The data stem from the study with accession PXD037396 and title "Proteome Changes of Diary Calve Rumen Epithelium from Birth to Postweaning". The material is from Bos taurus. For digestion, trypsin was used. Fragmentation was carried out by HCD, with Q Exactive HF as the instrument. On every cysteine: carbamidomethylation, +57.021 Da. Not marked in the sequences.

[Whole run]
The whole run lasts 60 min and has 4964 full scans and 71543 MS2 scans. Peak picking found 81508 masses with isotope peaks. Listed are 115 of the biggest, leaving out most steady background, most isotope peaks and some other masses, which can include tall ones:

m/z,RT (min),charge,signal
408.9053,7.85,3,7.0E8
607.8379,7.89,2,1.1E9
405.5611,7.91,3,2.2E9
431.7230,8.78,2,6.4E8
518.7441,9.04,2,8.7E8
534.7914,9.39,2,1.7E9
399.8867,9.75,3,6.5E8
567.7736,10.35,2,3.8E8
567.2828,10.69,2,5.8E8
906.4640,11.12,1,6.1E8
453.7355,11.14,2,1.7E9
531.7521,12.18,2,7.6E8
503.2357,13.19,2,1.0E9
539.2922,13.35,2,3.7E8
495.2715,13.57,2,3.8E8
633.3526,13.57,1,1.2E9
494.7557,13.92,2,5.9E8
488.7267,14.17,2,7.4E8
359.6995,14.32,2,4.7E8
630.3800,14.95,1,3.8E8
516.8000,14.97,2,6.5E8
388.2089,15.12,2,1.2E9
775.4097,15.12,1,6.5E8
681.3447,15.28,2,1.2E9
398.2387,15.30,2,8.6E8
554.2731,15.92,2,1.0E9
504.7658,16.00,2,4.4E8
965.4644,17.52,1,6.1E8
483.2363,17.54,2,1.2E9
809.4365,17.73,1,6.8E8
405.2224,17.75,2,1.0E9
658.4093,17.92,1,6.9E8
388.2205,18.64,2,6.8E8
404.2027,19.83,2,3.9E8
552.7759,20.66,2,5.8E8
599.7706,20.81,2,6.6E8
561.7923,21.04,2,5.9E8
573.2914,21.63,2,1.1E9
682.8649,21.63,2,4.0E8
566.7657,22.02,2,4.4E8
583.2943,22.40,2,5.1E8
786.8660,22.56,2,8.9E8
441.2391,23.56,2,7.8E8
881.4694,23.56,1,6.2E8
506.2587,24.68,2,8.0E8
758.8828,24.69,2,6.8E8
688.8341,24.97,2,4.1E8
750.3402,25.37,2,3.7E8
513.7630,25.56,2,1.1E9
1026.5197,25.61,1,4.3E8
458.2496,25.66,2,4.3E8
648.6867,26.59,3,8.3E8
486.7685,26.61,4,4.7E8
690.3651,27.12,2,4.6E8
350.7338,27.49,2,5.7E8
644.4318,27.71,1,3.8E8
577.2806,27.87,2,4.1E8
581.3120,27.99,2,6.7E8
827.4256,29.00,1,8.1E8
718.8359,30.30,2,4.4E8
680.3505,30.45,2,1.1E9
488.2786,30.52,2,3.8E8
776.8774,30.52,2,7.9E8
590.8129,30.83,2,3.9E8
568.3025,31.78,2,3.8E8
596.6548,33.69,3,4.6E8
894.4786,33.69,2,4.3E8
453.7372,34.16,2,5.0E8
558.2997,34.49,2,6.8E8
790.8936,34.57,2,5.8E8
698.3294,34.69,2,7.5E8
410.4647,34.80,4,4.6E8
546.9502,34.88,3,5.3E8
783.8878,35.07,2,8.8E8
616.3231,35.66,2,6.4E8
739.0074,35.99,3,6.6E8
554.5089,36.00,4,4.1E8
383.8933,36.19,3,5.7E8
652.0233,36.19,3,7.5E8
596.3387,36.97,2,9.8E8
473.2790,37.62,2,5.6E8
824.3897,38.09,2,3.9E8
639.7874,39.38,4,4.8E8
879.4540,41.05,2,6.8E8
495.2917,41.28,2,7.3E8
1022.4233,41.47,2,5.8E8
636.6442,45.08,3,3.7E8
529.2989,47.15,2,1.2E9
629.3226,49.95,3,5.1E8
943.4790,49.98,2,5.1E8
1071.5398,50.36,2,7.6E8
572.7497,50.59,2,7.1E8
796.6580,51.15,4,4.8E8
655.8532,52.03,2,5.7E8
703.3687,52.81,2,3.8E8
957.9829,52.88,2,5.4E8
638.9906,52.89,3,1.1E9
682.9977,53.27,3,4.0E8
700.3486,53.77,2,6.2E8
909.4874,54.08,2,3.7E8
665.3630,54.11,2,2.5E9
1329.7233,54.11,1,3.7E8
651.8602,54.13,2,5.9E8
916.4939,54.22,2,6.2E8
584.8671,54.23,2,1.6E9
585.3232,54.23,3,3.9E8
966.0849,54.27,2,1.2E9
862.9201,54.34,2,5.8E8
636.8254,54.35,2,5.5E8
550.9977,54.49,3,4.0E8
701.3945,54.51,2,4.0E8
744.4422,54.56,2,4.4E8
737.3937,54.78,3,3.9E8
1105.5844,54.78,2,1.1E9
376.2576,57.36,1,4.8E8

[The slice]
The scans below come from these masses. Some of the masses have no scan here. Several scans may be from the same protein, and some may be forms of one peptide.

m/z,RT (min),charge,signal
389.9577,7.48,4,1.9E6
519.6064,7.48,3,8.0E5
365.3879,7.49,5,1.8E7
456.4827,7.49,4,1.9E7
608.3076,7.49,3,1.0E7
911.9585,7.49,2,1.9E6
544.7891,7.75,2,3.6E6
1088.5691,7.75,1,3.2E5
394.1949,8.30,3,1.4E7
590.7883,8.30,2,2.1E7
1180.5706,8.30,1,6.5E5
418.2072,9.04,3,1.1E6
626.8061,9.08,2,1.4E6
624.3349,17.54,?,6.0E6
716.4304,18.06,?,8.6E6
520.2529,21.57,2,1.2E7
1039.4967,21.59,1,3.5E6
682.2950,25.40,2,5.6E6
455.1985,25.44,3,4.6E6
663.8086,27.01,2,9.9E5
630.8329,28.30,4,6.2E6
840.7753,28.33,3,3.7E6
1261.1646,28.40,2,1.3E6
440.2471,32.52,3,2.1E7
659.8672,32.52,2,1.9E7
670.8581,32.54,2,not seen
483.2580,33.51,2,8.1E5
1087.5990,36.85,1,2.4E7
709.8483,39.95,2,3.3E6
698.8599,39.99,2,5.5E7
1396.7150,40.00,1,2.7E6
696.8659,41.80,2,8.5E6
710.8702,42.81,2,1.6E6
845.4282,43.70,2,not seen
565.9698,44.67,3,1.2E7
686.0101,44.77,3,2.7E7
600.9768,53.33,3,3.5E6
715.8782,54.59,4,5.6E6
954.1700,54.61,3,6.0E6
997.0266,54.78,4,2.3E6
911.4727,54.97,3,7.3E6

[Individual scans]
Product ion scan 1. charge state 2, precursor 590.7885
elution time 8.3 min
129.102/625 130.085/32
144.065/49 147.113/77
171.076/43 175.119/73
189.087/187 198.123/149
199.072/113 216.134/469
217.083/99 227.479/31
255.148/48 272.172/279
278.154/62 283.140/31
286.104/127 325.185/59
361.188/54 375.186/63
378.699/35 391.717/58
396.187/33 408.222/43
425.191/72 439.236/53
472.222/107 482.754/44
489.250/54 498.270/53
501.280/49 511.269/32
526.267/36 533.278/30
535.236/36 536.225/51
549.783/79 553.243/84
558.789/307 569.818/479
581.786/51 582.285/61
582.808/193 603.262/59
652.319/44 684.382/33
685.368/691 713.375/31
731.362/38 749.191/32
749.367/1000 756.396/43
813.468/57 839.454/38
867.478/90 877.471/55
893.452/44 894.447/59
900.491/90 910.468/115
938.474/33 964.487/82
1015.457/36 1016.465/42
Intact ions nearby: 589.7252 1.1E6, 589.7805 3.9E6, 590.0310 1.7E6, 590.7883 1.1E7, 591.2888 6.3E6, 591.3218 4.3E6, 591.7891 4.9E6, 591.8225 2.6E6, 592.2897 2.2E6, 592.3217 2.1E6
Assigned peaks:
* 147.113 = y_1 +K
* 278.154 = y_2 +M
* 425.191 = y_3 +M[Oxidation]
* 553.243 = y_4 +Q
* 652.319 = y_5 +V
* 749.367 = y_6 +P
* 375.186 = y_6++
* 877.471 = y_7 +K
* 439.236 = y_7++
* 964.487 = y_8 +S
* 482.754 = y_8++
* 533.278 = y_9++ +T
* 217.083 = b_2 +DT
* 756.396 = b_7
* 378.699 = b_7++
* 129.102 = y_1-H2O
* 130.085 = y_1-NH3
* 489.250 = y_4-CH4SO
* 535.236 = y_4-H2O
* 536.225 = y_4-NH3
* 685.368 = y_6-CH4SO
* 813.468 = y_7-CH4SO
* 501.280 = y_9-CH4SO++
* 199.072 = b_2-H2O
* 286.104 = b_3-H2O
* 1016.465 = b_9-H2O
* 189.087 = a_2
* 558.789 = p-CH4SO++
* 581.786 = p-H2O++
* 582.285 = p-NH3++
* 472.222 = internal PVQM[Oxidation]
* 603.262 = internal PVQM[Oxidation]M
Matches:
1. DTSKPVQM[Oxidation]MK [90%]
2. DTSKPVQMM[Oxidation]K [5%]
The fragments leave the site open.
From: a variant or close relative of Serpin family B member 4 (LOC107131803, G3X8C3)

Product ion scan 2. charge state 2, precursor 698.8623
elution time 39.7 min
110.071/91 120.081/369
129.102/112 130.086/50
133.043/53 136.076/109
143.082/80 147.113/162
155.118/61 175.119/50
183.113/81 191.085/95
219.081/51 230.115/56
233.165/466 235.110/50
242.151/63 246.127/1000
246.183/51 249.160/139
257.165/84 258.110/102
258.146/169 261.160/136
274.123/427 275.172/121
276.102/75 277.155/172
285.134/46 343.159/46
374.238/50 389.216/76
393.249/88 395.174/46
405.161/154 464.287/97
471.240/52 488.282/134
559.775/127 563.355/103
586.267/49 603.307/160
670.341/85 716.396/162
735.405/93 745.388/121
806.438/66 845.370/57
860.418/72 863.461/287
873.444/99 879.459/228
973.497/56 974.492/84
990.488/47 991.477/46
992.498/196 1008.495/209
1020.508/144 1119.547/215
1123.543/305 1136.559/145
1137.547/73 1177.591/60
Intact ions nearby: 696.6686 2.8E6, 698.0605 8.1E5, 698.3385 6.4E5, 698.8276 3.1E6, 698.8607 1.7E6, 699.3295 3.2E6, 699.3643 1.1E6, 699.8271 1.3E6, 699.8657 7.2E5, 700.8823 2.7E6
Assigned peaks:
* 147.113 = y_1 +K
* 275.172 = y_2 +Q
* 374.238 = y_3 +V
* 488.282 = y_4 +N
* 603.307 = y_5 +D
* 716.396 = y_6 +L
* 879.459 = y_7 +Y
* 1008.495 = y_8 +E
* 1136.559 = y_9 +Q
* 261.160 = b_2 +FL
* 389.216 = b_3 +Q
* 129.102 = y_1-H2O
* 130.086 = y_1-NH3
* 258.146 = y_2-NH3
* 990.488 = y_8-H2O
* 991.477 = y_8-NH3
* 1119.547 = y_9-NH3
* 559.775 = y_9-H2O++
* 233.165 = a_2
* 343.159 = internal LDN
* 120.081 = immonium F
* 136.076 = immonium Y
Matches:
1. FLQEYLDNVQK [99%]
From: a variant or close relative of Serpin family B member 4 (LOC107131803, G3X8C3)
Likely co-fragmented peptide: CLMEGAGDVAFVK [z=2] - y_2 246.183, b_2 274.123, y_3 393.249, b_3 405.161, y_4 464.287, y_5 563.355, y_7 735.405, y_8 806.438, y_9 863.461, y_10 992.498, y_11 1123.543

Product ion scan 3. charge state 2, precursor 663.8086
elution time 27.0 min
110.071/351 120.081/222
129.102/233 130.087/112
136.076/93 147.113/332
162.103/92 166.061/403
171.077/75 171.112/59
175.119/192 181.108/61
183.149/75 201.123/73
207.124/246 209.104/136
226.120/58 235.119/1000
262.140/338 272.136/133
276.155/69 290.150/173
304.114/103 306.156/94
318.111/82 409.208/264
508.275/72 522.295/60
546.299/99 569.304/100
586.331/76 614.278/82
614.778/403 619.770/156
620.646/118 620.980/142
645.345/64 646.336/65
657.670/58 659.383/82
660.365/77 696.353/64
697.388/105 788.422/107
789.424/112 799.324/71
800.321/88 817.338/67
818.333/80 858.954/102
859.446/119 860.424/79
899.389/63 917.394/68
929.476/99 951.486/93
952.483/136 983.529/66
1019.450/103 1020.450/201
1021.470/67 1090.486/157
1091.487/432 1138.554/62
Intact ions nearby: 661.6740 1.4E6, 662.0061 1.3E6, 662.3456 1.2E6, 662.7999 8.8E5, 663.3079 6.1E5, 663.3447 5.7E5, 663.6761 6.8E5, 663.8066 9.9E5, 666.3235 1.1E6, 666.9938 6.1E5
Assigned peaks:
* 175.119 = y_1 +R
* 290.150 = y_2 +N[Deamidated]
* 660.365 = y_6
* 789.424 = y_7 +E
* 952.483 = y_8 +Y
* 1138.554 = y_10 +DA
* 304.114 = b_3 +STD
* 171.077 = b_2-H2O
* 1019.450 = b_10-H2O
* 136.076 = immonium Y
Matches:
1. STDAYELSVAN[Deamidated]R [70%]
2. something unlisted [30%]
From: Serpin family B member 4 (LOC107131803, G3X8C3), if the peptide is right

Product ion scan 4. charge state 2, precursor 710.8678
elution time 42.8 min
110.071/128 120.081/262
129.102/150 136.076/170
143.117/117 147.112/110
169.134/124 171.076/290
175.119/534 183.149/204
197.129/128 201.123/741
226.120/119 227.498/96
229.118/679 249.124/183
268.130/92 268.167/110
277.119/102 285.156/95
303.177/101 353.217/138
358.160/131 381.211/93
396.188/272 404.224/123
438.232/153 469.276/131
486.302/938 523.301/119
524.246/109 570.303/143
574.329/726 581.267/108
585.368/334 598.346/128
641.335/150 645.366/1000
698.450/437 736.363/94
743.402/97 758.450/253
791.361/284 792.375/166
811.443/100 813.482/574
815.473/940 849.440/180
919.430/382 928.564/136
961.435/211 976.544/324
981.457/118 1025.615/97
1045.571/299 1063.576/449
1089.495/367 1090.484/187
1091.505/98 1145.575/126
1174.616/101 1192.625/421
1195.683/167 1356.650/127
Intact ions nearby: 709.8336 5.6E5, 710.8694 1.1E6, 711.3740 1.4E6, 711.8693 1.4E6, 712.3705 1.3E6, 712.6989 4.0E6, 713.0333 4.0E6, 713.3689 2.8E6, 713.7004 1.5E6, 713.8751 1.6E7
Assigned peaks:
* 175.119 = y_1 +R
* 486.302 = y_4 +PTL
* 585.368 = y_5 +V
* 698.450 = y_6 +L
* 813.482 = y_7 +D
* 976.544 = y_8 +Y
* 1063.576 = y_9 +S
* 1192.625 = y_10 +E
* 229.118 = b_2 +VE
* 358.160 = b_3 +E
* 469.276 = y_4-NH3
* 1045.571 = y_9-H2O
* 1174.616 = y_10-H2O
* 201.123 = a_2
* 136.076 = immonium Y
Matches:
1. VEESYDLVPTLR [99%]
From: a variant or close relative of Serpin family B member 4 (LOC107131803, G3X8C3)

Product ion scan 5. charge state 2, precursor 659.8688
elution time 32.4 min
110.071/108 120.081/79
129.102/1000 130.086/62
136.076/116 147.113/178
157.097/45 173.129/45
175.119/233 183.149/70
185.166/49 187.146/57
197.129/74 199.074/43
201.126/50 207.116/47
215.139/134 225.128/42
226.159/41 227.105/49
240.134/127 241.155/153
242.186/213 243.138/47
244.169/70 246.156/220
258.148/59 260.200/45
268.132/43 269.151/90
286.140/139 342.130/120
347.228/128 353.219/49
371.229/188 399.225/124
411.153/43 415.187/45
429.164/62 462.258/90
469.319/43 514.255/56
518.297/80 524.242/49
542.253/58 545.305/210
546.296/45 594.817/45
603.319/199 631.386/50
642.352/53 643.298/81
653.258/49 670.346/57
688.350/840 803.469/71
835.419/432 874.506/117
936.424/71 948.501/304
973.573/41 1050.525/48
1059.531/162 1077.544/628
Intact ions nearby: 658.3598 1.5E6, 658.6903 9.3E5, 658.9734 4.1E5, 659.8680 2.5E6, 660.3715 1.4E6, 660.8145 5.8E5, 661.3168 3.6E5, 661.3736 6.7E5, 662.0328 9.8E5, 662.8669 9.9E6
Assigned peaks:
* 147.113 = y_1 +K
* 260.200 = y_2 +L
* 347.228 = y_3 +S
* 462.258 = y_4 +D
* 688.350 = y_6 +PE
* 835.419 = y_7 +F
* 948.501 = y_8 +L
* 1077.544 = y_9 +E
* 603.319 = y_10++ +K
* 242.186 = b_2 +IK
* 371.229 = b_3 +E
* 631.386 = b_5 +LF
* 1059.531 = b_9
* 129.102 = y_1-H2O
* 130.086 = y_1-NH3
* 670.346 = y_6-H2O
* 594.817 = y_10-NH3++
* 353.219 = b_3-H2O
* 342.130 = internal PED
* 429.164 = internal PEDS
* 518.297 = internal KELF
* 120.081 = immonium F
Matches:
1. IKELFPEDSLK [99%]
From: a variant or close relative of Serpin family B member 4 (LOC107131803, G3X8C3)

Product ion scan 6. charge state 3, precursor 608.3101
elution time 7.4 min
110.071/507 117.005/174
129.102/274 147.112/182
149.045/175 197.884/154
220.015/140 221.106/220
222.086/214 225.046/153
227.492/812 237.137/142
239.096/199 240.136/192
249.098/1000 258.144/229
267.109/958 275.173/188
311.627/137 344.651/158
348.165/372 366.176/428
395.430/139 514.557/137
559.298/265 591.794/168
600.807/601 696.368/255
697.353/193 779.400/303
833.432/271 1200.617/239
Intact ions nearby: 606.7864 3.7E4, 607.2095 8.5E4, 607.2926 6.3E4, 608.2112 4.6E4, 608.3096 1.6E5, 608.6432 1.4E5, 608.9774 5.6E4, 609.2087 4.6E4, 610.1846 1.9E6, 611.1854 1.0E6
Assigned peaks:
* 147.112 = y_1 +K
* 275.173 = y_2 +Q
* 559.298 = y_4 +HF
* 696.368 = y_5 +H
* 833.432 = y_6 +H
* 1200.617 = y_10
* 600.807 = y_10++
* 267.109 = b_2 +EH
* 366.176 = b_3 +V
* 129.102 = y_1-H2O
* 258.144 = y_2-NH3
* 249.098 = b_2-H2O
* 348.165 = b_3-H2O
* 237.137 = internal HV
* 110.071 = immonium H
Matches:
1. EHVEKPGNVHHHFQK [99%]
From: Serpin family B member 4 (LOC107131803, G3X8C3)

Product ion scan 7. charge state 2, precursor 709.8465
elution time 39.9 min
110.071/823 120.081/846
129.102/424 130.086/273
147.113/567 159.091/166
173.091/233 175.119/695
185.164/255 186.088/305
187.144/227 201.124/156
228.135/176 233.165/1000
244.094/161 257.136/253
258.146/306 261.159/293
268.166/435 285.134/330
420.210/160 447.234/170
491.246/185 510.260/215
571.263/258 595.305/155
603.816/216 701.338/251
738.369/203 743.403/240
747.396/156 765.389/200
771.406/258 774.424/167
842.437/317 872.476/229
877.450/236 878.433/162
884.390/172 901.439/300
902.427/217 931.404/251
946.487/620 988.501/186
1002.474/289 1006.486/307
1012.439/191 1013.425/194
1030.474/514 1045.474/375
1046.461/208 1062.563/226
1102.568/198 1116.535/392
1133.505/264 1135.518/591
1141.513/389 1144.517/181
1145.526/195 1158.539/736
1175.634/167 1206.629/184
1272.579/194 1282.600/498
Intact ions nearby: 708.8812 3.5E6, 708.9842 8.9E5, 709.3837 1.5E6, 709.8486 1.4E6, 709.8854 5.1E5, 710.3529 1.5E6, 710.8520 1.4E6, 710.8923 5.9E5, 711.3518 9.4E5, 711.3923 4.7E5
Compared with scan 2, the neutral mass is about 21.97 Da heavier. Recurring here: that scan's b_2 and y_1. Moved by the same mass: that scan's y_6 to 738.369, y_7 to 901.439, y_8 to 1030.474, y_9 to 1158.539.
Assigned peaks:
* 147.113 = y_1 +K
* 738.369 = y_6
* 901.439 = y_7 +Y
* 1030.474 = y_8 +E
* 1158.539 = y_9 +Q
* 261.159 = b_2 +FL
* 931.404 = b_7
* 1045.474 = b_8 +N
* 1144.517 = b_9 +V
* 1272.579 = b_10 +Q
* 129.102 = y_1-H2O
* 130.086 = y_1-NH3
* 258.146 = y_2-NH3
* 1141.513 = y_9-NH3
* 571.263 = y_9-NH3++
* 233.165 = a_2
* 1116.535 = a_9
* 701.338 = p-NH3++
* 120.081 = immonium F
* 1145.526 = b_9 isotope
Matches:
1. FLQEYLDNVQK and a sodium ion in place of a proton (+21.982 Da), position not fixed by the fragments [90%]
From: a variant or close relative of Serpin family B member 4 (LOC107131803, G3X8C3)

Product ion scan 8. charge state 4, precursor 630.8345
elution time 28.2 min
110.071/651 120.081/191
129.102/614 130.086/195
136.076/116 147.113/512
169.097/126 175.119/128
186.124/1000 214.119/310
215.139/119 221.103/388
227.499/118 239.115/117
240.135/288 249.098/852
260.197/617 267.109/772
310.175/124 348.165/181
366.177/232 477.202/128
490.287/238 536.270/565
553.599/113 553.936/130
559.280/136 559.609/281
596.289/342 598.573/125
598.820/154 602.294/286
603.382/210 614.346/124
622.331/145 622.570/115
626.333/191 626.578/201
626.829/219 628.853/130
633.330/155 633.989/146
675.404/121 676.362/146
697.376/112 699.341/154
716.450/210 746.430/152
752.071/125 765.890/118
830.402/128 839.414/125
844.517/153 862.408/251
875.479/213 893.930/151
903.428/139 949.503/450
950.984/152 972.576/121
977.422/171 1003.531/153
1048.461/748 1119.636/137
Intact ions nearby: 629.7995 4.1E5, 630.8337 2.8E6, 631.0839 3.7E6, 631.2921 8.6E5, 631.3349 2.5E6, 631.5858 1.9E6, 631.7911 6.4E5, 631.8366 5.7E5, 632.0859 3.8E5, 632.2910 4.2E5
Assigned peaks:
* 147.113 = y_1 +K
* 260.197 = y_2 +L
* 490.287 = y_4 +TE
* 603.382 = y_5 +L
* 716.450 = y_6 +L
* 844.517 = y_7 +Q
* 972.576 = y_8 +Q
* 1119.636 = y_9 +F
* 628.853 = y_10++ +H
* 697.376 = y_11++ +H
* 949.503 = y_16++
* 633.330 = y_16+++
* 752.071 = y_19+++ +VEK
* 598.573 = y_20++++ +H
* 267.109 = b_2 +EH
* 366.177 = b_3 +V
* 559.609 = b_14+++
* 602.294 = b_15+++ +Q
* 129.102 = y_1-H2O
* 130.086 = y_1-NH3
* 249.098 = b_2-H2O
* 348.165 = b_3-H2O
* 477.202 = b_4-H2O
* 830.402 = b_14-NH3++
* 893.930 = b_15-H2O++
* 239.115 = a_2
* 626.333 = p-H2O++++
* 626.578 = p-NH3++++
* 186.124 = internal NV-CO
* 214.119 = internal NV
* 215.139 = internal LT
* 110.071 = immonium H
* 120.081 = immonium F
* 598.820 = y_20++++ isotope
* 626.829 = p-NH3++++ isotope
Matches:
1. EHVEKPGNVHHHFQQLLTELK [99%]
From: a variant or close relative of Serpin family B member 4 (LOC107131803, G3X8C3)

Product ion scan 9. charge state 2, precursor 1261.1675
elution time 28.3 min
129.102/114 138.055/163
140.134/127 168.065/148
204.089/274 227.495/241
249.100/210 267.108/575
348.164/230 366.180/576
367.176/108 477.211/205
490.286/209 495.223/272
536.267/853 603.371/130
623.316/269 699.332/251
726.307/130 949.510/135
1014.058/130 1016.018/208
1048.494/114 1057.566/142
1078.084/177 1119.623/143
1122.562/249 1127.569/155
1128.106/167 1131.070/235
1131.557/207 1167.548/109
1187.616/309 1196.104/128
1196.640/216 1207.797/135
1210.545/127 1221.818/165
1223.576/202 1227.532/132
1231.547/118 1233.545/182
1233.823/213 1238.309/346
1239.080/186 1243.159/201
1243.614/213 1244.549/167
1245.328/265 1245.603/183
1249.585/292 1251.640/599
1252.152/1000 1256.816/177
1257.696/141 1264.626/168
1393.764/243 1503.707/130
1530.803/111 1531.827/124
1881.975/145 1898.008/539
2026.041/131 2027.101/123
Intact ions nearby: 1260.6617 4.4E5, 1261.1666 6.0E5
Assigned peaks:
* 490.286 = y_4
* 603.371 = y_5 +L
* 1119.623 = y_9
* 1393.764 = y_11 +HH
* 1530.803 = y_12 +H
* 1898.008 = y_16
* 949.510 = y_16++
* 1078.084 = y_18++ +EK
* 267.108 = b_2 +EH
* 366.180 = b_3 +V
* 495.223 = b_4 +E
* 623.316 = b_5 +K
* 1127.569 = b_10
* 1264.626 = b_11 +H
* 1016.018 = b_17++
* 1131.070 = b_19++ +TE
* 1187.616 = b_20++ +L
* 129.102 = y_1-H2O
* 249.100 = b_2-H2O
* 348.164 = b_3-H2O
* 477.211 = b_4-H2O
* 1122.562 = b_19-NH3++
* 1251.640 = p-H2O++
* 1252.152 = p-NH3++
Matches:
1. EHVEKPGNVHHHFQQLLTELK with an M+1 precursor [90%]
From: a variant or close relative of Serpin family B member 4 (LOC107131803, G3X8C3)

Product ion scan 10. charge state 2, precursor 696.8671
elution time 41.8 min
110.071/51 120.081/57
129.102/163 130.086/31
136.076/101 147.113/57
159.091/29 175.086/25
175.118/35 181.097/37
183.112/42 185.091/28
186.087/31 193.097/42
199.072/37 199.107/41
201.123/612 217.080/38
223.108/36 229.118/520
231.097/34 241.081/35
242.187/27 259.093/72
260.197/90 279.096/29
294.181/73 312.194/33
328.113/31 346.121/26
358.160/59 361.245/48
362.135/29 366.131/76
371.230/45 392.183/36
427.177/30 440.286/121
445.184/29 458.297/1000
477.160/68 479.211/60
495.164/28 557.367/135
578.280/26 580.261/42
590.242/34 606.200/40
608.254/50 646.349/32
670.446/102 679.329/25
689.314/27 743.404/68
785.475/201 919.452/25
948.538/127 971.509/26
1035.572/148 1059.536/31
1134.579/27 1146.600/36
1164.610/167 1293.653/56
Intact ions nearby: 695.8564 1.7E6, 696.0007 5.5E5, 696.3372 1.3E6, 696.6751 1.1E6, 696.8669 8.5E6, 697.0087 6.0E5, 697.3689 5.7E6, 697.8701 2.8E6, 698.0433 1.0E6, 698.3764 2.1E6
Assigned peaks:
* 147.113 = y_1 +K
* 260.197 = y_2 +L
* 361.245 = y_3 +T
* 458.297 = y_4 +P
* 557.367 = y_5 +V
* 670.446 = y_6 +L
* 785.475 = y_7 +D
* 948.538 = y_8 +Y
* 1035.572 = y_9 +S
* 1164.610 = y_10 +E
* 1293.653 = y_11 +E
* 229.118 = b_2 +VE
* 358.160 = b_3 +E
* 608.254 = b_5 +SY
* 129.102 = y_1-H2O
* 130.086 = y_1-NH3
* 242.187 = y_2-H2O
* 440.286 = y_4-H2O
* 1146.600 = y_10-H2O
* 427.177 = b_4-H2O
* 590.242 = b_5-H2O
* 201.123 = a_2
* 580.261 = a_5
* 181.097 = internal PT-H2O
* 199.072 = internal ES-H2O
* 199.107 = internal PT
* 217.080 = internal ES
* 231.097 = internal EE-CO
* 241.081 = internal EE-H2O
* 259.093 = internal EE
* 279.096 = internal YD
* 294.181 = internal PTL-H2O
* 312.194 = internal PTL
* 328.113 = internal EES-H2O
* 346.121 = internal EES
* 366.131 = internal SYD
* 392.183 = internal YDL
* 479.211 = internal SYDL
* 136.076 = immonium Y
Matches:
1. VEESYDLVPTLK [99%]
From: a variant or close relative of Serpin family B member 4 (LOC107131803, G3X8C3)

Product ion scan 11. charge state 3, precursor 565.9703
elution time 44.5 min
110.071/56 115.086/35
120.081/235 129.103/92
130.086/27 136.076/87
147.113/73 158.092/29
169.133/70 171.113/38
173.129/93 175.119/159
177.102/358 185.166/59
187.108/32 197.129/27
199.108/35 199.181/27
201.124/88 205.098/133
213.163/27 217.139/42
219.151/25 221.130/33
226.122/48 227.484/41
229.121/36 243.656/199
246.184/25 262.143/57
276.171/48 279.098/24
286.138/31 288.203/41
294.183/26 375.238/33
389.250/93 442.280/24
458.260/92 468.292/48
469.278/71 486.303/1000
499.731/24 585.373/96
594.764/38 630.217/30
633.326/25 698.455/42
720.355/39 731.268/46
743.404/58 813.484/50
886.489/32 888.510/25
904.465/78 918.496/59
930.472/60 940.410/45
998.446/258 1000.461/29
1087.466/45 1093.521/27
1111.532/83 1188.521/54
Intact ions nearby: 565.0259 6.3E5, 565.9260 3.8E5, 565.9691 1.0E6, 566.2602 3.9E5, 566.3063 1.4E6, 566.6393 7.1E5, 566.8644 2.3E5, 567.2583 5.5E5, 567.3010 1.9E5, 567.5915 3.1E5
Against scan 4, this peptide measures about 275.17 Da heavier. The peaks in common include scan 4's y_1, y_4, y_5, y_6 and y_7. Shifted by that mass: that scan's b_3 to 633.326 (b_5 here).
Assigned peaks:
* 175.119 = y_1 +R
* 288.203 = y_2 +L
* 389.250 = y_3 +T
* 486.303 = y_4 +P
* 243.656 = y_4++
* 585.373 = y_5 +V
* 698.455 = y_6 +L
* 813.484 = y_7 +D
* 276.171 = b_2 +FK
* 375.238 = b_3 +V
* 633.326 = b_5 +EE
* 720.355 = b_6 +S
* 998.446 = b_8 +YD
* 499.731 = b_8++
* 1111.532 = b_9 +L
* 158.092 = y_1-NH3
* 468.292 = y_4-H2O
* 469.278 = y_4-NH3
* 1093.521 = b_9-H2O
* 169.133 = internal VP-CO
* 171.113 = internal PT-CO
* 197.129 = internal VP
* 199.108 = internal PT
* 279.098 = internal YD
* 120.081 = immonium F
* 136.076 = immonium Y
Matches:
1. FKVEESYDLVPTLR [99%]
From: a variant or close relative of Serpin family B member 4 (LOC107131803, G3X8C3)

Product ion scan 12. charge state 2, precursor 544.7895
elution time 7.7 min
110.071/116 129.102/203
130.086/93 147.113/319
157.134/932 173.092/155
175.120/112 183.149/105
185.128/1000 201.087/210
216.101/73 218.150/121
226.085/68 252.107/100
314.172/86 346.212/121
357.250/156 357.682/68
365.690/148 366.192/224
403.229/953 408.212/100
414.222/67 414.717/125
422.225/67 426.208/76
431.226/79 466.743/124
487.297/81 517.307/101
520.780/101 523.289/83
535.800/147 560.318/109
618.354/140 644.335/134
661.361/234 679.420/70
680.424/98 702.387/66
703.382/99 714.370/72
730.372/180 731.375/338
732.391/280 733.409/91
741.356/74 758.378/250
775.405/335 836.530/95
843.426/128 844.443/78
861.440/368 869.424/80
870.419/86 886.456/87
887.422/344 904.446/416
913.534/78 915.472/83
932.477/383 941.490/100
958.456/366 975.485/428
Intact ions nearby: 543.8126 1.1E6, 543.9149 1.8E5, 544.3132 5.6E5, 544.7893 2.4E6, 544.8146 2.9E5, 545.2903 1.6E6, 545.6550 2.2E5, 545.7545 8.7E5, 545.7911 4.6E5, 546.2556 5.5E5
Assigned peaks:
* 147.113 = y_1 +K
* 218.150 = y_2 +A
* 346.212 = y_4 +GA
* 403.229 = y_5 +G
* 560.318 = y_6 +R[Deamidated]
* 661.361 = y_7 +T
* 775.405 = y_8 +N
* 904.446 = y_9 +E
* 975.485 = y_10 +A
* 185.128 = b_2 +IA
* 314.172 = b_3 +E
* 129.102 = y_1-H2O
* 130.086 = y_1-NH3
* 644.335 = y_7-NH3
* 758.378 = y_8-NH3
* 887.422 = y_9-NH3
* 958.456 = y_10-NH3
* 157.134 = a_2
* 173.092 = internal AE-CO
* 201.087 = internal AE
Matches:
1. IAENTR[Deamidated]GGAAK [90%]
From: Serpin family B member 4 (LOC107131803, G3X8C3)

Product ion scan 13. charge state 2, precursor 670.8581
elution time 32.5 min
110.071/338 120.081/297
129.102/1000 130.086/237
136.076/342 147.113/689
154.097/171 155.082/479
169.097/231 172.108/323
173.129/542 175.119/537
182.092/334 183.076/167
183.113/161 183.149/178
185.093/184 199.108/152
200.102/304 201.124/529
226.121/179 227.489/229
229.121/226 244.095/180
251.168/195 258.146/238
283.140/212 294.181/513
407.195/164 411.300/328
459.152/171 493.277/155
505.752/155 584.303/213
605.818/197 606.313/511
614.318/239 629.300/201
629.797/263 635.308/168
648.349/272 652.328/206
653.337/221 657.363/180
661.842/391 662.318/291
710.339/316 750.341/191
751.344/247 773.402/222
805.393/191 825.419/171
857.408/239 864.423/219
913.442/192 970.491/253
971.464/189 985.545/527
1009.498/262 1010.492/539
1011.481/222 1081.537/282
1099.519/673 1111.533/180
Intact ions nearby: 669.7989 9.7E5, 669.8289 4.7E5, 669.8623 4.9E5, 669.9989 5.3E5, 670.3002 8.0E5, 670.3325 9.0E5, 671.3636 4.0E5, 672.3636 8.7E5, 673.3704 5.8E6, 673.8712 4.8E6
Against scan 5, this peptide measures about 21.98 Da heavier. Shared peaks include that scan's y_1. Shifted by that mass, divided by the ion's charge: that scan's y_6 to 710.339, y_7 to 857.408, y_8 to 970.491, y_10++ to 614.318.
Assigned peaks:
* 147.113 = y_1 +K
* 710.339 = y_6
* 857.408 = y_7 +F
* 970.491 = y_8 +L
* 614.318 = y_10++ +KE
* 1081.537 = b_9
* 129.102 = y_1-H2O
* 130.086 = y_1-NH3
* 120.081 = immonium F
Matches:
1. IKELFPEDSLK and a sodium ion in place of a proton (+21.982 Da), position not fixed by the fragments [90%]
From: a variant or close relative of Serpin family B member 4 (LOC107131803, G3X8C3)

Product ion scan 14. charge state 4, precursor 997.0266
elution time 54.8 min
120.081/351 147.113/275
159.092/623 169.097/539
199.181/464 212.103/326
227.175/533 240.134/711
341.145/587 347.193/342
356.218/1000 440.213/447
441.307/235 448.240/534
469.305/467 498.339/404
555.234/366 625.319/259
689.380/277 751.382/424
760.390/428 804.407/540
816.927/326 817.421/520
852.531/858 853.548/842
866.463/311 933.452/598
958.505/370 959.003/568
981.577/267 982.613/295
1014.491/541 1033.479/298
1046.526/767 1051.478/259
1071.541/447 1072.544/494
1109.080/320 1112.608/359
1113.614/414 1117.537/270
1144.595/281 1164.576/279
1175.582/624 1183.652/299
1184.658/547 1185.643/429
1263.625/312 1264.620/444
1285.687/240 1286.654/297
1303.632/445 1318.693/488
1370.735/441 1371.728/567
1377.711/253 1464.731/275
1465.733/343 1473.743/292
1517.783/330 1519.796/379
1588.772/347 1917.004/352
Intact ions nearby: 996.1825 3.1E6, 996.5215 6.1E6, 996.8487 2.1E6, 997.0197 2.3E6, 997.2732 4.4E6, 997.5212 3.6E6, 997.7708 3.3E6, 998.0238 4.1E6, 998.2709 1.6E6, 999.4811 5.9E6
Assigned peaks:
* 147.113 = y_1 +K
* 347.193 = y_3 +AE
* 448.240 = y_4 +T
* 689.380 = y_6 +QL
* 804.407 = y_7 +D
* 933.452 = y_8 +E
* 1046.526 = y_9 +L
* 1175.582 = y_10 +E
* 1303.632 = y_11 +Q
* 1473.743 = y_13 +GL
* 1588.772 = y_14 +D
* 1014.491 = y_18++
* 227.175 = b_2 +IL
* 356.218 = b_3 +E
* 469.305 = b_4 +I
* 1285.687 = b_11
* 760.390 = b_13++ +SM[Oxidation]
* 816.927 = b_14++ +L
* 866.463 = b_15++ +V
* 751.382 = b_13-H2O++
* 1517.783 = b_27-H2O++
* 199.181 = a_2
* 441.307 = a_4
* 341.145 = internal PNE
* 440.213 = internal PNEV
Matches:
1. ILEIPYKGEELSM[Oxidation]LVLLPNEVDGLQELEDQLTAEK [99%]
From: a variant or close relative of Serpin family B member 4 (LOC107131803, G3X8C3)

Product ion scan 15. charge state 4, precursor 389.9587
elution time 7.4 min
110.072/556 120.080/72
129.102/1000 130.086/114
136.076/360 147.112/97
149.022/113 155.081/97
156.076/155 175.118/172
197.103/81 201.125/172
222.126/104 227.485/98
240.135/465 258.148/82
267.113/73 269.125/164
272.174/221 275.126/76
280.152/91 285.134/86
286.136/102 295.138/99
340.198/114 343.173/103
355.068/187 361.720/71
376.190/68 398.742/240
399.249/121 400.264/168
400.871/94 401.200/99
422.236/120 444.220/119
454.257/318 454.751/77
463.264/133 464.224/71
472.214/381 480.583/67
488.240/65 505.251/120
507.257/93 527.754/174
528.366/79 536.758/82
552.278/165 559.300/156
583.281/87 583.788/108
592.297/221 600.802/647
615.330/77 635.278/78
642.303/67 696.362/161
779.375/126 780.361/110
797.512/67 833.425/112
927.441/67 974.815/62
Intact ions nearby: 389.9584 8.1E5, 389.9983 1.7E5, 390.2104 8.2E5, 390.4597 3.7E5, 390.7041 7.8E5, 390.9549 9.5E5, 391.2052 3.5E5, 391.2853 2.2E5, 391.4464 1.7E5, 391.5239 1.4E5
Compared with scan 6, the neutral mass is about 266.10 Da lighter. The two peak together, so the shorter may have broken off the longer in the ion source. Recurring here: that scan's y_1, y_4, y_5, y_6 and y_10++.
Assigned peaks:
* 147.112 = y_1 +K
* 422.236 = y_3 +FQ
* 559.300 = y_4 +H
* 280.152 = y_4++
* 696.362 = y_5 +H
* 833.425 = y_6 +H
* 552.278 = y_9++ +GNV
* 600.802 = y_10++ +P
* 400.871 = y_10+++
* 454.257 = b_4
* 129.102 = y_1-H2O
* 130.086 = y_1-NH3
* 258.148 = y_2-NH3
* 592.297 = y_10-NH3++
* 201.125 = a_2
* 269.125 = internal PGN
* 505.251 = internal PGNVH
* 110.072 = immonium H
* 120.080 = immonium F
Matches:
1. VEKPGNVHHHFQK [99%]
From: Serpin family B member 4 (LOC107131803, G3X8C3)

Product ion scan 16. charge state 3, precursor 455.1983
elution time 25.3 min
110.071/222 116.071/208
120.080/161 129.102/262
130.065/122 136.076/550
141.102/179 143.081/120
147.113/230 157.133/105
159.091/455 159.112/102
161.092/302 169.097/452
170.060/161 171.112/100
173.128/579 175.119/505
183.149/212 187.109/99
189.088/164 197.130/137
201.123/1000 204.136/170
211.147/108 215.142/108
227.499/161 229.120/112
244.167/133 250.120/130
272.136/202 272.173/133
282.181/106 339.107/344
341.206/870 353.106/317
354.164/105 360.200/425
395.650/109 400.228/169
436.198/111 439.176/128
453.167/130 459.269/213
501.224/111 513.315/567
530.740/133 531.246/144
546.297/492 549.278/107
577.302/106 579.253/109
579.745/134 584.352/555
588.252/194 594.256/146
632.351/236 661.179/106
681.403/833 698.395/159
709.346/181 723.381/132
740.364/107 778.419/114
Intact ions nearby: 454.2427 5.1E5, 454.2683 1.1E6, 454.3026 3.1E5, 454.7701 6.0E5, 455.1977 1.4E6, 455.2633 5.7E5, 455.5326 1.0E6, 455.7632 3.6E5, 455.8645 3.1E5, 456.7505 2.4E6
Assigned peaks:
* 175.119 = y_1 +R
* 360.200 = y_3 +AN
* 459.269 = y_4 +V
* 546.297 = y_5 +S
* 530.740 = y_9++
* 354.164 = y_9+++
* 588.252 = y_10++ +D
* 189.088 = b_2 +ST
* 272.136 = y_2-NH3
* 579.253 = y_10-H2O++
* 579.745 = y_10-NH3++
* 161.092 = a_2
* 136.076 = immonium Y
* 531.246 = y_9++ isotope
Matches:
1. STDAYELSVANR, carrying a calcium ion in place of two protons (+37.947 Da) at an undetermined site [90%]
From: Serpin family B member 4 (LOC107131803, G3X8C3)

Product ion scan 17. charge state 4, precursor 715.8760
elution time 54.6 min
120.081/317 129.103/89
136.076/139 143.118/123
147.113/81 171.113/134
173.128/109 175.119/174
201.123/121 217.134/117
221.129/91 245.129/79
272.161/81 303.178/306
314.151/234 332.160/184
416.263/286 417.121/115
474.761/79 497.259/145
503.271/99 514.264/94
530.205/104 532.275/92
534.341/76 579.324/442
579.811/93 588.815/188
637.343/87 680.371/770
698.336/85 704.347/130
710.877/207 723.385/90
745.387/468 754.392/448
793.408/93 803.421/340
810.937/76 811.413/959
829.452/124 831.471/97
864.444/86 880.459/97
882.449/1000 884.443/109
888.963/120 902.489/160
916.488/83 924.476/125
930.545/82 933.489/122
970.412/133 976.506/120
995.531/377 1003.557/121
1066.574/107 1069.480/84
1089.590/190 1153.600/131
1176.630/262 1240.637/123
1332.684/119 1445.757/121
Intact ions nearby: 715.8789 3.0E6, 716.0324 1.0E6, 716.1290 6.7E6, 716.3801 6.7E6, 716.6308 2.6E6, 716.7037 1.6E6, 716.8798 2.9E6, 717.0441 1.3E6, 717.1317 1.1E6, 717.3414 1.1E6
Assigned peaks:
* 175.119 = y_1 +R
* 303.178 = y_3 +GA
* 416.263 = y_4 +L
* 579.324 = y_5 +Y
* 680.371 = y_6 +T
* 811.413 = y_7 +M
* 882.449 = y_8 +A
* 995.531 = y_9 +L
* 1066.574 = y_10 +A
* 1153.600 = y_11 +S
* 1240.637 = y_12 +S
* 829.452 = b_7
* 976.506 = b_8 +F
* 1089.590 = b_9 +L
* 1176.630 = b_10 +S
* 588.815 = b_10++
* 637.343 = b_11++ +P
* 710.877 = b_12++ +F
* 754.392 = b_13++ +S
* 503.271 = b_13+++
* 810.937 = b_14++ +I
* 933.489 = b_17++ +SSA
* 793.408 = y_7-H2O
* 864.444 = y_8-H2O
* 698.336 = b_6-H2O
* 579.811 = b_10-H2O++
* 745.387 = b_13-H2O++
* 888.963 = b_16-H2O++
* 924.476 = b_17-H2O++
* 143.118 = internal LG-CO
* 171.113 = internal LG
* 173.128 = internal LS-CO
* 201.123 = internal LS
* 217.134 = internal PF-CO
* 245.129 = internal PF
* 272.161 = internal SAL
* 314.151 = internal SPF-H2O
* 332.160 = internal SPF
* 532.275 = internal PFSIS
* 120.081 = immonium F
* 136.076 = immonium Y
Matches:
1. KSEKENIFLSPFSISSALAMTYLGAR [99%]
From: Serpin family B member 4 (LOC107131803, G3X8C3)

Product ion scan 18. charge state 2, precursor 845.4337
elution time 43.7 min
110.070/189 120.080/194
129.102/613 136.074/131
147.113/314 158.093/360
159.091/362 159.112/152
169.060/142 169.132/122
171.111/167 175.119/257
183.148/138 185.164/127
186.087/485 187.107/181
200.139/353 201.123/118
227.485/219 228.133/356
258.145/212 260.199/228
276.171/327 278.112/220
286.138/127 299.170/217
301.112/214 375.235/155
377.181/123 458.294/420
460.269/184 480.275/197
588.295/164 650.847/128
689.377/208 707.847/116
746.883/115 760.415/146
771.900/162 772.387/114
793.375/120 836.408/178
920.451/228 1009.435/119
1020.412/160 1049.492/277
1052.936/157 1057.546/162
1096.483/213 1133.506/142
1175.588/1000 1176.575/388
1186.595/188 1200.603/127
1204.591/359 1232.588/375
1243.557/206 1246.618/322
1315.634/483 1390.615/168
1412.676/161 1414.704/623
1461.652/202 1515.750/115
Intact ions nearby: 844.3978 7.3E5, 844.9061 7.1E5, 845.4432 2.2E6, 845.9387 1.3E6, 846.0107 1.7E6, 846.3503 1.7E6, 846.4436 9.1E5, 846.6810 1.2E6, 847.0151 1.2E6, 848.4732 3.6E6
Against scan 10, the neutral mass is about 297.13 Da heavier. Recurring here: scan 10's y_1, y_2 and y_4.
Assigned peaks:
* 147.113 = y_1 +K
* 260.199 = y_2 +L
* 458.294 = y_4 +PT
* 1057.546 = y_9
* 1186.595 = y_10 +E
* 1315.634 = y_11 +E
* 1414.704 = y_12 +V
* 707.847 = y_12++
* 771.900 = y_13++ +K
* 276.171 = b_2 +FK
* 375.235 = b_3 +V
* 1020.412 = b_8
* 1133.506 = b_9 +L
* 1232.588 = b_10 +V
* 772.387 = b_13++ +PTL
* 129.102 = y_1-H2O
* 1412.676 = b_12-H2O
* 120.080 = immonium F
* 136.074 = immonium Y
Matches:
1. FKVEESYDLVPTLK + a sodium ion in place of a proton (+21.982 Da) (site open) [90%]
From: a variant or close relative of Serpin family B member 4 (LOC107131803, G3X8C3)

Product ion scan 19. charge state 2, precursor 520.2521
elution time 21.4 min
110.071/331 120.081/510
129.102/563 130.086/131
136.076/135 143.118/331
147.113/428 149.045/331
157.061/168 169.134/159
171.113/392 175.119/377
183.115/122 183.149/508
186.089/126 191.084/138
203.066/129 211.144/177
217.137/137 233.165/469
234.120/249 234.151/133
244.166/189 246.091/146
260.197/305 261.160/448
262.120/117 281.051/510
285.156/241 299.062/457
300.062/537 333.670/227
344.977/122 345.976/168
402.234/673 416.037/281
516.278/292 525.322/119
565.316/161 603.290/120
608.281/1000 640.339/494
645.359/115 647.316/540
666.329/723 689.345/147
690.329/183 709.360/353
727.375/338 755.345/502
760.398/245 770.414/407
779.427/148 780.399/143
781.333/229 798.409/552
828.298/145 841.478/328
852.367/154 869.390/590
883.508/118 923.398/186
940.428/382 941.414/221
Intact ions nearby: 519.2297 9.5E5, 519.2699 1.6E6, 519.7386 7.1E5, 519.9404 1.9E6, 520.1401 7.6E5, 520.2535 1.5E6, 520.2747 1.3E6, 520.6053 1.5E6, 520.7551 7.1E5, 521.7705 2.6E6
Assigned peaks:
* 175.119 = y_1 +R
* 608.281 = y_6
* 755.345 = y_7 +F
* 869.390 = y_8 +N
* 940.428 = y_9 +A
* 171.113 = b_2 +VA
* 285.156 = b_3 +N
* 852.367 = y_8-NH3
* 923.398 = y_9-NH3
* 143.118 = a_2
* 120.081 = immonium F
Matches:
1. VANFSGMTGR [99%]
From: a variant or close relative of Serpin family B member 4 (LOC107131803, G3X8C3)

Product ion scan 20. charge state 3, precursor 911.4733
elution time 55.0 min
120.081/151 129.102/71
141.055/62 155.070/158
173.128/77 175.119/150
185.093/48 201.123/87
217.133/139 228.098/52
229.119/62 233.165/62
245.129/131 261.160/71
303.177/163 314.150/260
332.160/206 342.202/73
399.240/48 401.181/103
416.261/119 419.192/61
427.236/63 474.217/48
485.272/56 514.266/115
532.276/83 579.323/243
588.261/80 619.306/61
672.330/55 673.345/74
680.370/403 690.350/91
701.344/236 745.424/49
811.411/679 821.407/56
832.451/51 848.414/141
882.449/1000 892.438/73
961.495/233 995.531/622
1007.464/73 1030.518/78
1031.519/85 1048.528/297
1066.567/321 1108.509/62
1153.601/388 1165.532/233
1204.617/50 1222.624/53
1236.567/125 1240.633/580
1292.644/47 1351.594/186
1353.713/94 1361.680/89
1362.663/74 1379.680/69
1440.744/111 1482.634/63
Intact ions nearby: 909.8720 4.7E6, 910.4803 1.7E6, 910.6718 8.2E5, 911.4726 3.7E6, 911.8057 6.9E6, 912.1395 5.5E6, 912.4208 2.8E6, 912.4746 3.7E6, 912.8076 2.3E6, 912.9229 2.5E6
Against scan 17, this peptide measures about 128.08 Da lighter. The peaks in common include that scan's y_5, y_6, y_7, y_8, y_9, y_10, y_11 and y_12. Shifted by that mass, divided by the ion's charge: scan 17's b_8 to 848.414 (b_7 here), b_9 to 961.495 (b_8 here), b_13++ to 690.350 (b_12++ here).
Assigned peaks:
* 175.119 = y_1 +R
* 303.177 = y_3 +GA
* 416.261 = y_4 +L
* 579.323 = y_5 +Y
* 680.370 = y_6 +T
* 811.411 = y_7 +M
* 882.449 = y_8 +A
* 995.531 = y_9 +L
* 1066.567 = y_10 +A
* 1153.601 = y_11 +S
* 1240.633 = y_12 +S
* 1353.713 = y_13 +I
* 1440.744 = y_14 +S
* 474.217 = b_4
* 588.261 = b_5 +N
* 701.344 = b_6 +I
* 848.414 = b_7 +F
* 961.495 = b_8 +L
* 1048.528 = b_9 +S
* 1292.644 = b_11 +PF
* 1379.680 = b_12 +S
* 690.350 = b_12++
* 1222.624 = y_12-H2O
* 1030.518 = b_9-H2O
* 1361.680 = b_12-H2O
* 1362.663 = b_12-NH3
* 673.345 = a_6
* 173.128 = internal LS-CO
* 185.093 = internal SP
* 201.123 = internal LS
* 217.133 = internal PF-CO
* 233.165 = internal IF-CO
* 245.129 = internal PF
* 261.160 = internal IF
* 314.150 = internal SPF-H2O
* 332.160 = internal SPF
* 419.192 = internal SPFS
* 485.272 = internal KENI
* 532.276 = internal PFSIS
* 619.306 = internal PFSISS
* 120.081 = immonium F
* 1031.519 = b_9-H2O isotope
Matches:
1. SEKENIFLSPFSISSALAMTYLGAR [99%]
From: Serpin family B member 4 (LOC107131803, G3X8C3)

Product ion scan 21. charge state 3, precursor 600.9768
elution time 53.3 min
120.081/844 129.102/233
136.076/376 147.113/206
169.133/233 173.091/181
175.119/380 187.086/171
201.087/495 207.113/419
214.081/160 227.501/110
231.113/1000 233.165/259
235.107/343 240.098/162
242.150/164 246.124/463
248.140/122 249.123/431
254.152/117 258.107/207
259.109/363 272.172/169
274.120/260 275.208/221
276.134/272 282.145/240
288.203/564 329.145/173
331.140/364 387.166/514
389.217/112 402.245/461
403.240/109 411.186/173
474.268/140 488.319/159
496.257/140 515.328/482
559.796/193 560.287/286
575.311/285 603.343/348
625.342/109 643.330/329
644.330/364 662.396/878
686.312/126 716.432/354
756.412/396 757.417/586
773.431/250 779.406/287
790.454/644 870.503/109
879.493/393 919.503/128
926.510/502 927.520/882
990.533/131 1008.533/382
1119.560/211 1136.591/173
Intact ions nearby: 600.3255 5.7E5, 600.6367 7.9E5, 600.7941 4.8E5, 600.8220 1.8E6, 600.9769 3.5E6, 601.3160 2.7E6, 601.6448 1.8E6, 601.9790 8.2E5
Assigned peaks:
* 147.113 = y_1 +K
* 275.208 = y_2 +K
* 488.319 = y_4 +NV
* 603.343 = y_5 +D
* 716.432 = y_6 +L
* 879.493 = y_7 +Y
* 1008.533 = y_8 +E
* 1136.591 = y_9 +Q
* 625.342 = y_10++ +L
* 129.102 = y_1-H2O
* 990.533 = y_8-H2O
* 496.257 = y_8-NH3++
* 1119.560 = y_9-NH3
* 559.796 = y_9-H2O++
* 560.287 = y_9-NH3++
* 259.109 = b_2-H2O
* 387.166 = b_3-H2O
* 249.123 = a_2
* 329.145 = internal DNV
* 389.217 = internal QFL
* 120.081 = immonium F
* 136.076 = immonium Y
Matches:
1. EFQFLQEYLDNVKK [99%]
From: Serpin family B member 4 (LOC107131803, G3X8C3)

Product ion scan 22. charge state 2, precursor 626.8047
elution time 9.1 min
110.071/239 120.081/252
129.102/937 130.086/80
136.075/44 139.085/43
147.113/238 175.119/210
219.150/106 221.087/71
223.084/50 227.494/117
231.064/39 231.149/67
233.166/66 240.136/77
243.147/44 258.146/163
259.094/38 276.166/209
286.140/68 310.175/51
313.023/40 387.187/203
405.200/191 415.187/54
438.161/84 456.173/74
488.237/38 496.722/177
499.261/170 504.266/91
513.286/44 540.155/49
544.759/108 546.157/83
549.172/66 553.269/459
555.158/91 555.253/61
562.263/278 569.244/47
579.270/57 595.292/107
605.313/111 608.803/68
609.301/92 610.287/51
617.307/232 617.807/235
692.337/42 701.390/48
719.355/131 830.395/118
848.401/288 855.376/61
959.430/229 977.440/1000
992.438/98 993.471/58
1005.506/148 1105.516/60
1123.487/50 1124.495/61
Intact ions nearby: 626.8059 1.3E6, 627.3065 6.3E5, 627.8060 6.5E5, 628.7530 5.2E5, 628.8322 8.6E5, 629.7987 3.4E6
Assigned peaks:
* 147.113 = y_1 +K
* 405.200 = y_3 +EE
* 504.266 = y_4 +V
* 605.313 = y_5 +T
* 719.355 = y_6 +N
* 1105.516 = y_9 +KEE
* 553.269 = y_9++
* 276.166 = b_2 +FK
* 848.401 = b_7
* 977.440 = b_8 +E
* 129.102 = y_1-H2O
* 130.086 = y_1-NH3
* 258.146 = y_2-H2O
* 387.187 = y_3-H2O
* 830.395 = b_7-H2O
* 959.430 = b_8-H2O
* 544.759 = b_9-H2O++
* 617.807 = p-H2O++
* 259.094 = internal EE
* 120.081 = immonium F
Matches:
1. FKEENTVEEK [99%]
From: a variant or close relative of Serpin family B member 4 (LOC107131803, G3X8C3)

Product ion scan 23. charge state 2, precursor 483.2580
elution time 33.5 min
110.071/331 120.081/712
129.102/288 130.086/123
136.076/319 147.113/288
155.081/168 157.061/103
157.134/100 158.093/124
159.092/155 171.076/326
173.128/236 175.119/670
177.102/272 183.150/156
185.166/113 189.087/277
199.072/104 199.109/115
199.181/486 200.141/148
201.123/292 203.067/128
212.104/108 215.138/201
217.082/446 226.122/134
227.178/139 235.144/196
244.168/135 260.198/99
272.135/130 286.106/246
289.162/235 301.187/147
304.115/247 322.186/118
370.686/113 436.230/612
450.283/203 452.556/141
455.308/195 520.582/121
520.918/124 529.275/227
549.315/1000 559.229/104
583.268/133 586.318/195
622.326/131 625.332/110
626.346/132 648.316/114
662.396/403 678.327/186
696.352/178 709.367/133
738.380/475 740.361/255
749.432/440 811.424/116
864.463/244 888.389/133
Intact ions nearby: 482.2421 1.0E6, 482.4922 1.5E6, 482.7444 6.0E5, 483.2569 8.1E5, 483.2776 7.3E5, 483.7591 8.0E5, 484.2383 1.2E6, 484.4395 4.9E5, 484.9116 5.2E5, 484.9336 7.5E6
Assigned peaks:
* 175.119 = y_1 +R
* 289.162 = y_3 +GG
* 436.230 = y_4 +F
* 549.315 = y_5 +L
* 662.396 = y_6 +I
* 749.432 = y_7 +S
* 864.463 = y_8 +N[Deamidated]
* 217.082 = b_2 +TN[Deamidated]
* 304.115 = b_3 +S
* 158.093 = y_1-NH3
* 272.135 = y_3-NH3
* 199.072 = b_2-H2O
* 286.106 = b_3-H2O
* 189.087 = a_2
* 120.081 = immonium F
Matches:
1. TN[Deamidated]SILFGGR [99%]
From: a variant or close relative of Serpin family B member 4 (LOC107131803, G3X8C3)

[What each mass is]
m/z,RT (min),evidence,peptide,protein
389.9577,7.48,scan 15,VEKPGNVHHHFQK,Serpin family B member 4 (G3X8C3)
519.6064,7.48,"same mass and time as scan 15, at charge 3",VEKPGNVHHHFQK,Serpin family B member 4 (G3X8C3)
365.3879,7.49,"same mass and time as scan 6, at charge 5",EHVEKPGNVHHHFQK,Serpin family B member 4 (G3X8C3)
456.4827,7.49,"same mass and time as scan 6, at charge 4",EHVEKPGNVHHHFQK,Serpin family B member 4 (G3X8C3)
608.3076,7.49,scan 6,EHVEKPGNVHHHFQK,Serpin family B member 4 (G3X8C3)
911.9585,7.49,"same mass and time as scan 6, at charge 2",EHVEKPGNVHHHFQK,Serpin family B member 4 (G3X8C3)
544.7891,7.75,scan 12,IAENTR[Deamidated]GGAAK,Serpin family B member 4 (G3X8C3)
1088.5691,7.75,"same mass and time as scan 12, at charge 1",IAENTR[Deamidated]GGAAK,Serpin family B member 4 (G3X8C3)
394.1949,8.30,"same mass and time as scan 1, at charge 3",DTSKPVQM[Oxidation]MK (site uncertain),a variant or close relative of Serpin family B member 4 (G3X8C3)
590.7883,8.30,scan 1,DTSKPVQM[Oxidation]MK (site uncertain),a variant or close relative of Serpin family B member 4 (G3X8C3)
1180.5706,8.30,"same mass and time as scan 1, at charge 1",DTSKPVQM[Oxidation]MK (site uncertain),a variant or close relative of Serpin family B member 4 (G3X8C3)
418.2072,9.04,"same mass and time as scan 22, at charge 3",FKEENTVEEK,a variant or close relative of Serpin family B member 4 (G3X8C3)
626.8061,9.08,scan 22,FKEENTVEEK,a variant or close relative of Serpin family B member 4 (G3X8C3)
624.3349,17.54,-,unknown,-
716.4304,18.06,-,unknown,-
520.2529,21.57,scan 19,VANFSGMTGR,a variant or close relative of Serpin family B member 4 (G3X8C3)
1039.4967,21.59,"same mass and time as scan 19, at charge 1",VANFSGMTGR,a variant or close relative of Serpin family B member 4 (G3X8C3)
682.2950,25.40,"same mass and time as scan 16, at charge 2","STDAYELSVANR, carrying a calcium ion in place of two protons (+37.947 Da) at an undetermined site",Serpin family B member 4 (G3X8C3)
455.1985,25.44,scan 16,"STDAYELSVANR, carrying a calcium ion in place of two protons (+37.947 Da) at an undetermined site",Serpin family B member 4 (G3X8C3)
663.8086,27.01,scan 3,STDAYELSVAN[Deamidated]R (uncertain),"Serpin family B member 4 (G3X8C3), if the peptide is right"
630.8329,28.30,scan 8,EHVEKPGNVHHHFQQLLTELK,a variant or close relative of Serpin family B member 4 (G3X8C3)
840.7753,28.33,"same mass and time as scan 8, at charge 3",EHVEKPGNVHHHFQQLLTELK,a variant or close relative of Serpin family B member 4 (G3X8C3)
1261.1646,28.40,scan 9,EHVEKPGNVHHHFQQLLTELK with an M+1 precursor,a variant or close relative of Serpin family B member 4 (G3X8C3)
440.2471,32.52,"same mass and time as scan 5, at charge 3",IKELFPEDSLK,a variant or close relative of Serpin family B member 4 (G3X8C3)
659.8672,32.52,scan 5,IKELFPEDSLK,a variant or close relative of Serpin family B member 4 (G3X8C3)
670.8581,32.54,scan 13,IKELFPEDSLK + a sodium ion in place of a proton (+21.982 Da) (site open),a variant or close relative of Serpin family B member 4 (G3X8C3)
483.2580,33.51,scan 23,TN[Deamidated]SILFGGR,a variant or close relative of Serpin family B member 4 (G3X8C3)
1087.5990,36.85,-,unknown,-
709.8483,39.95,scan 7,FLQEYLDNVQK with a sodium ion in place of a proton (+21.982 Da) (unlocalised),a variant or close relative of Serpin family B member 4 (G3X8C3)
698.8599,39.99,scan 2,FLQEYLDNVQK,a variant or close relative of Serpin family B member 4 (G3X8C3)
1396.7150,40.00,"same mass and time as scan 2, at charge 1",FLQEYLDNVQK,a variant or close relative of Serpin family B member 4 (G3X8C3)
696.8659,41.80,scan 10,VEESYDLVPTLK,a variant or close relative of Serpin family B member 4 (G3X8C3)
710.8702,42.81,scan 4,VEESYDLVPTLR,a variant or close relative of Serpin family B member 4 (G3X8C3)
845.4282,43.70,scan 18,FKVEESYDLVPTLK with a sodium ion in place of a proton (+21.982 Da); the site is not settled,a variant or close relative of Serpin family B member 4 (G3X8C3)
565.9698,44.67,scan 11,FKVEESYDLVPTLR,a variant or close relative of Serpin family B member 4 (G3X8C3)
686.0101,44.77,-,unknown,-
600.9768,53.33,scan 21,EFQFLQEYLDNVKK,Serpin family B member 4 (G3X8C3)
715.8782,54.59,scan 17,KSEKENIFLSPFSISSALAMTYLGAR,Serpin family B member 4 (G3X8C3)
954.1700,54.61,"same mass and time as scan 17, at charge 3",KSEKENIFLSPFSISSALAMTYLGAR,Serpin family B member 4 (G3X8C3)
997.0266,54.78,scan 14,ILEIPYKGEELSM[Oxidation]LVLLPNEVDGLQELEDQLTAEK,a variant or close relative of Serpin family B member 4 (G3X8C3)
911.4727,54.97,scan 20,SEKENIFLSPFSISSALAMTYLGAR,Serpin family B member 4 (G3X8C3)

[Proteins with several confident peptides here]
- Scans 1, 2, 4, 5, 6, 7, 8, 9, 10, 11, 12, 13, 14, 15, 16, 17, 18, 19, 20, 21, 22 and 23: 19 peptides of Serpin family B member 4 (LOC107131803, G3X8C3) or of its close relatives. Scan 3 may belong here too.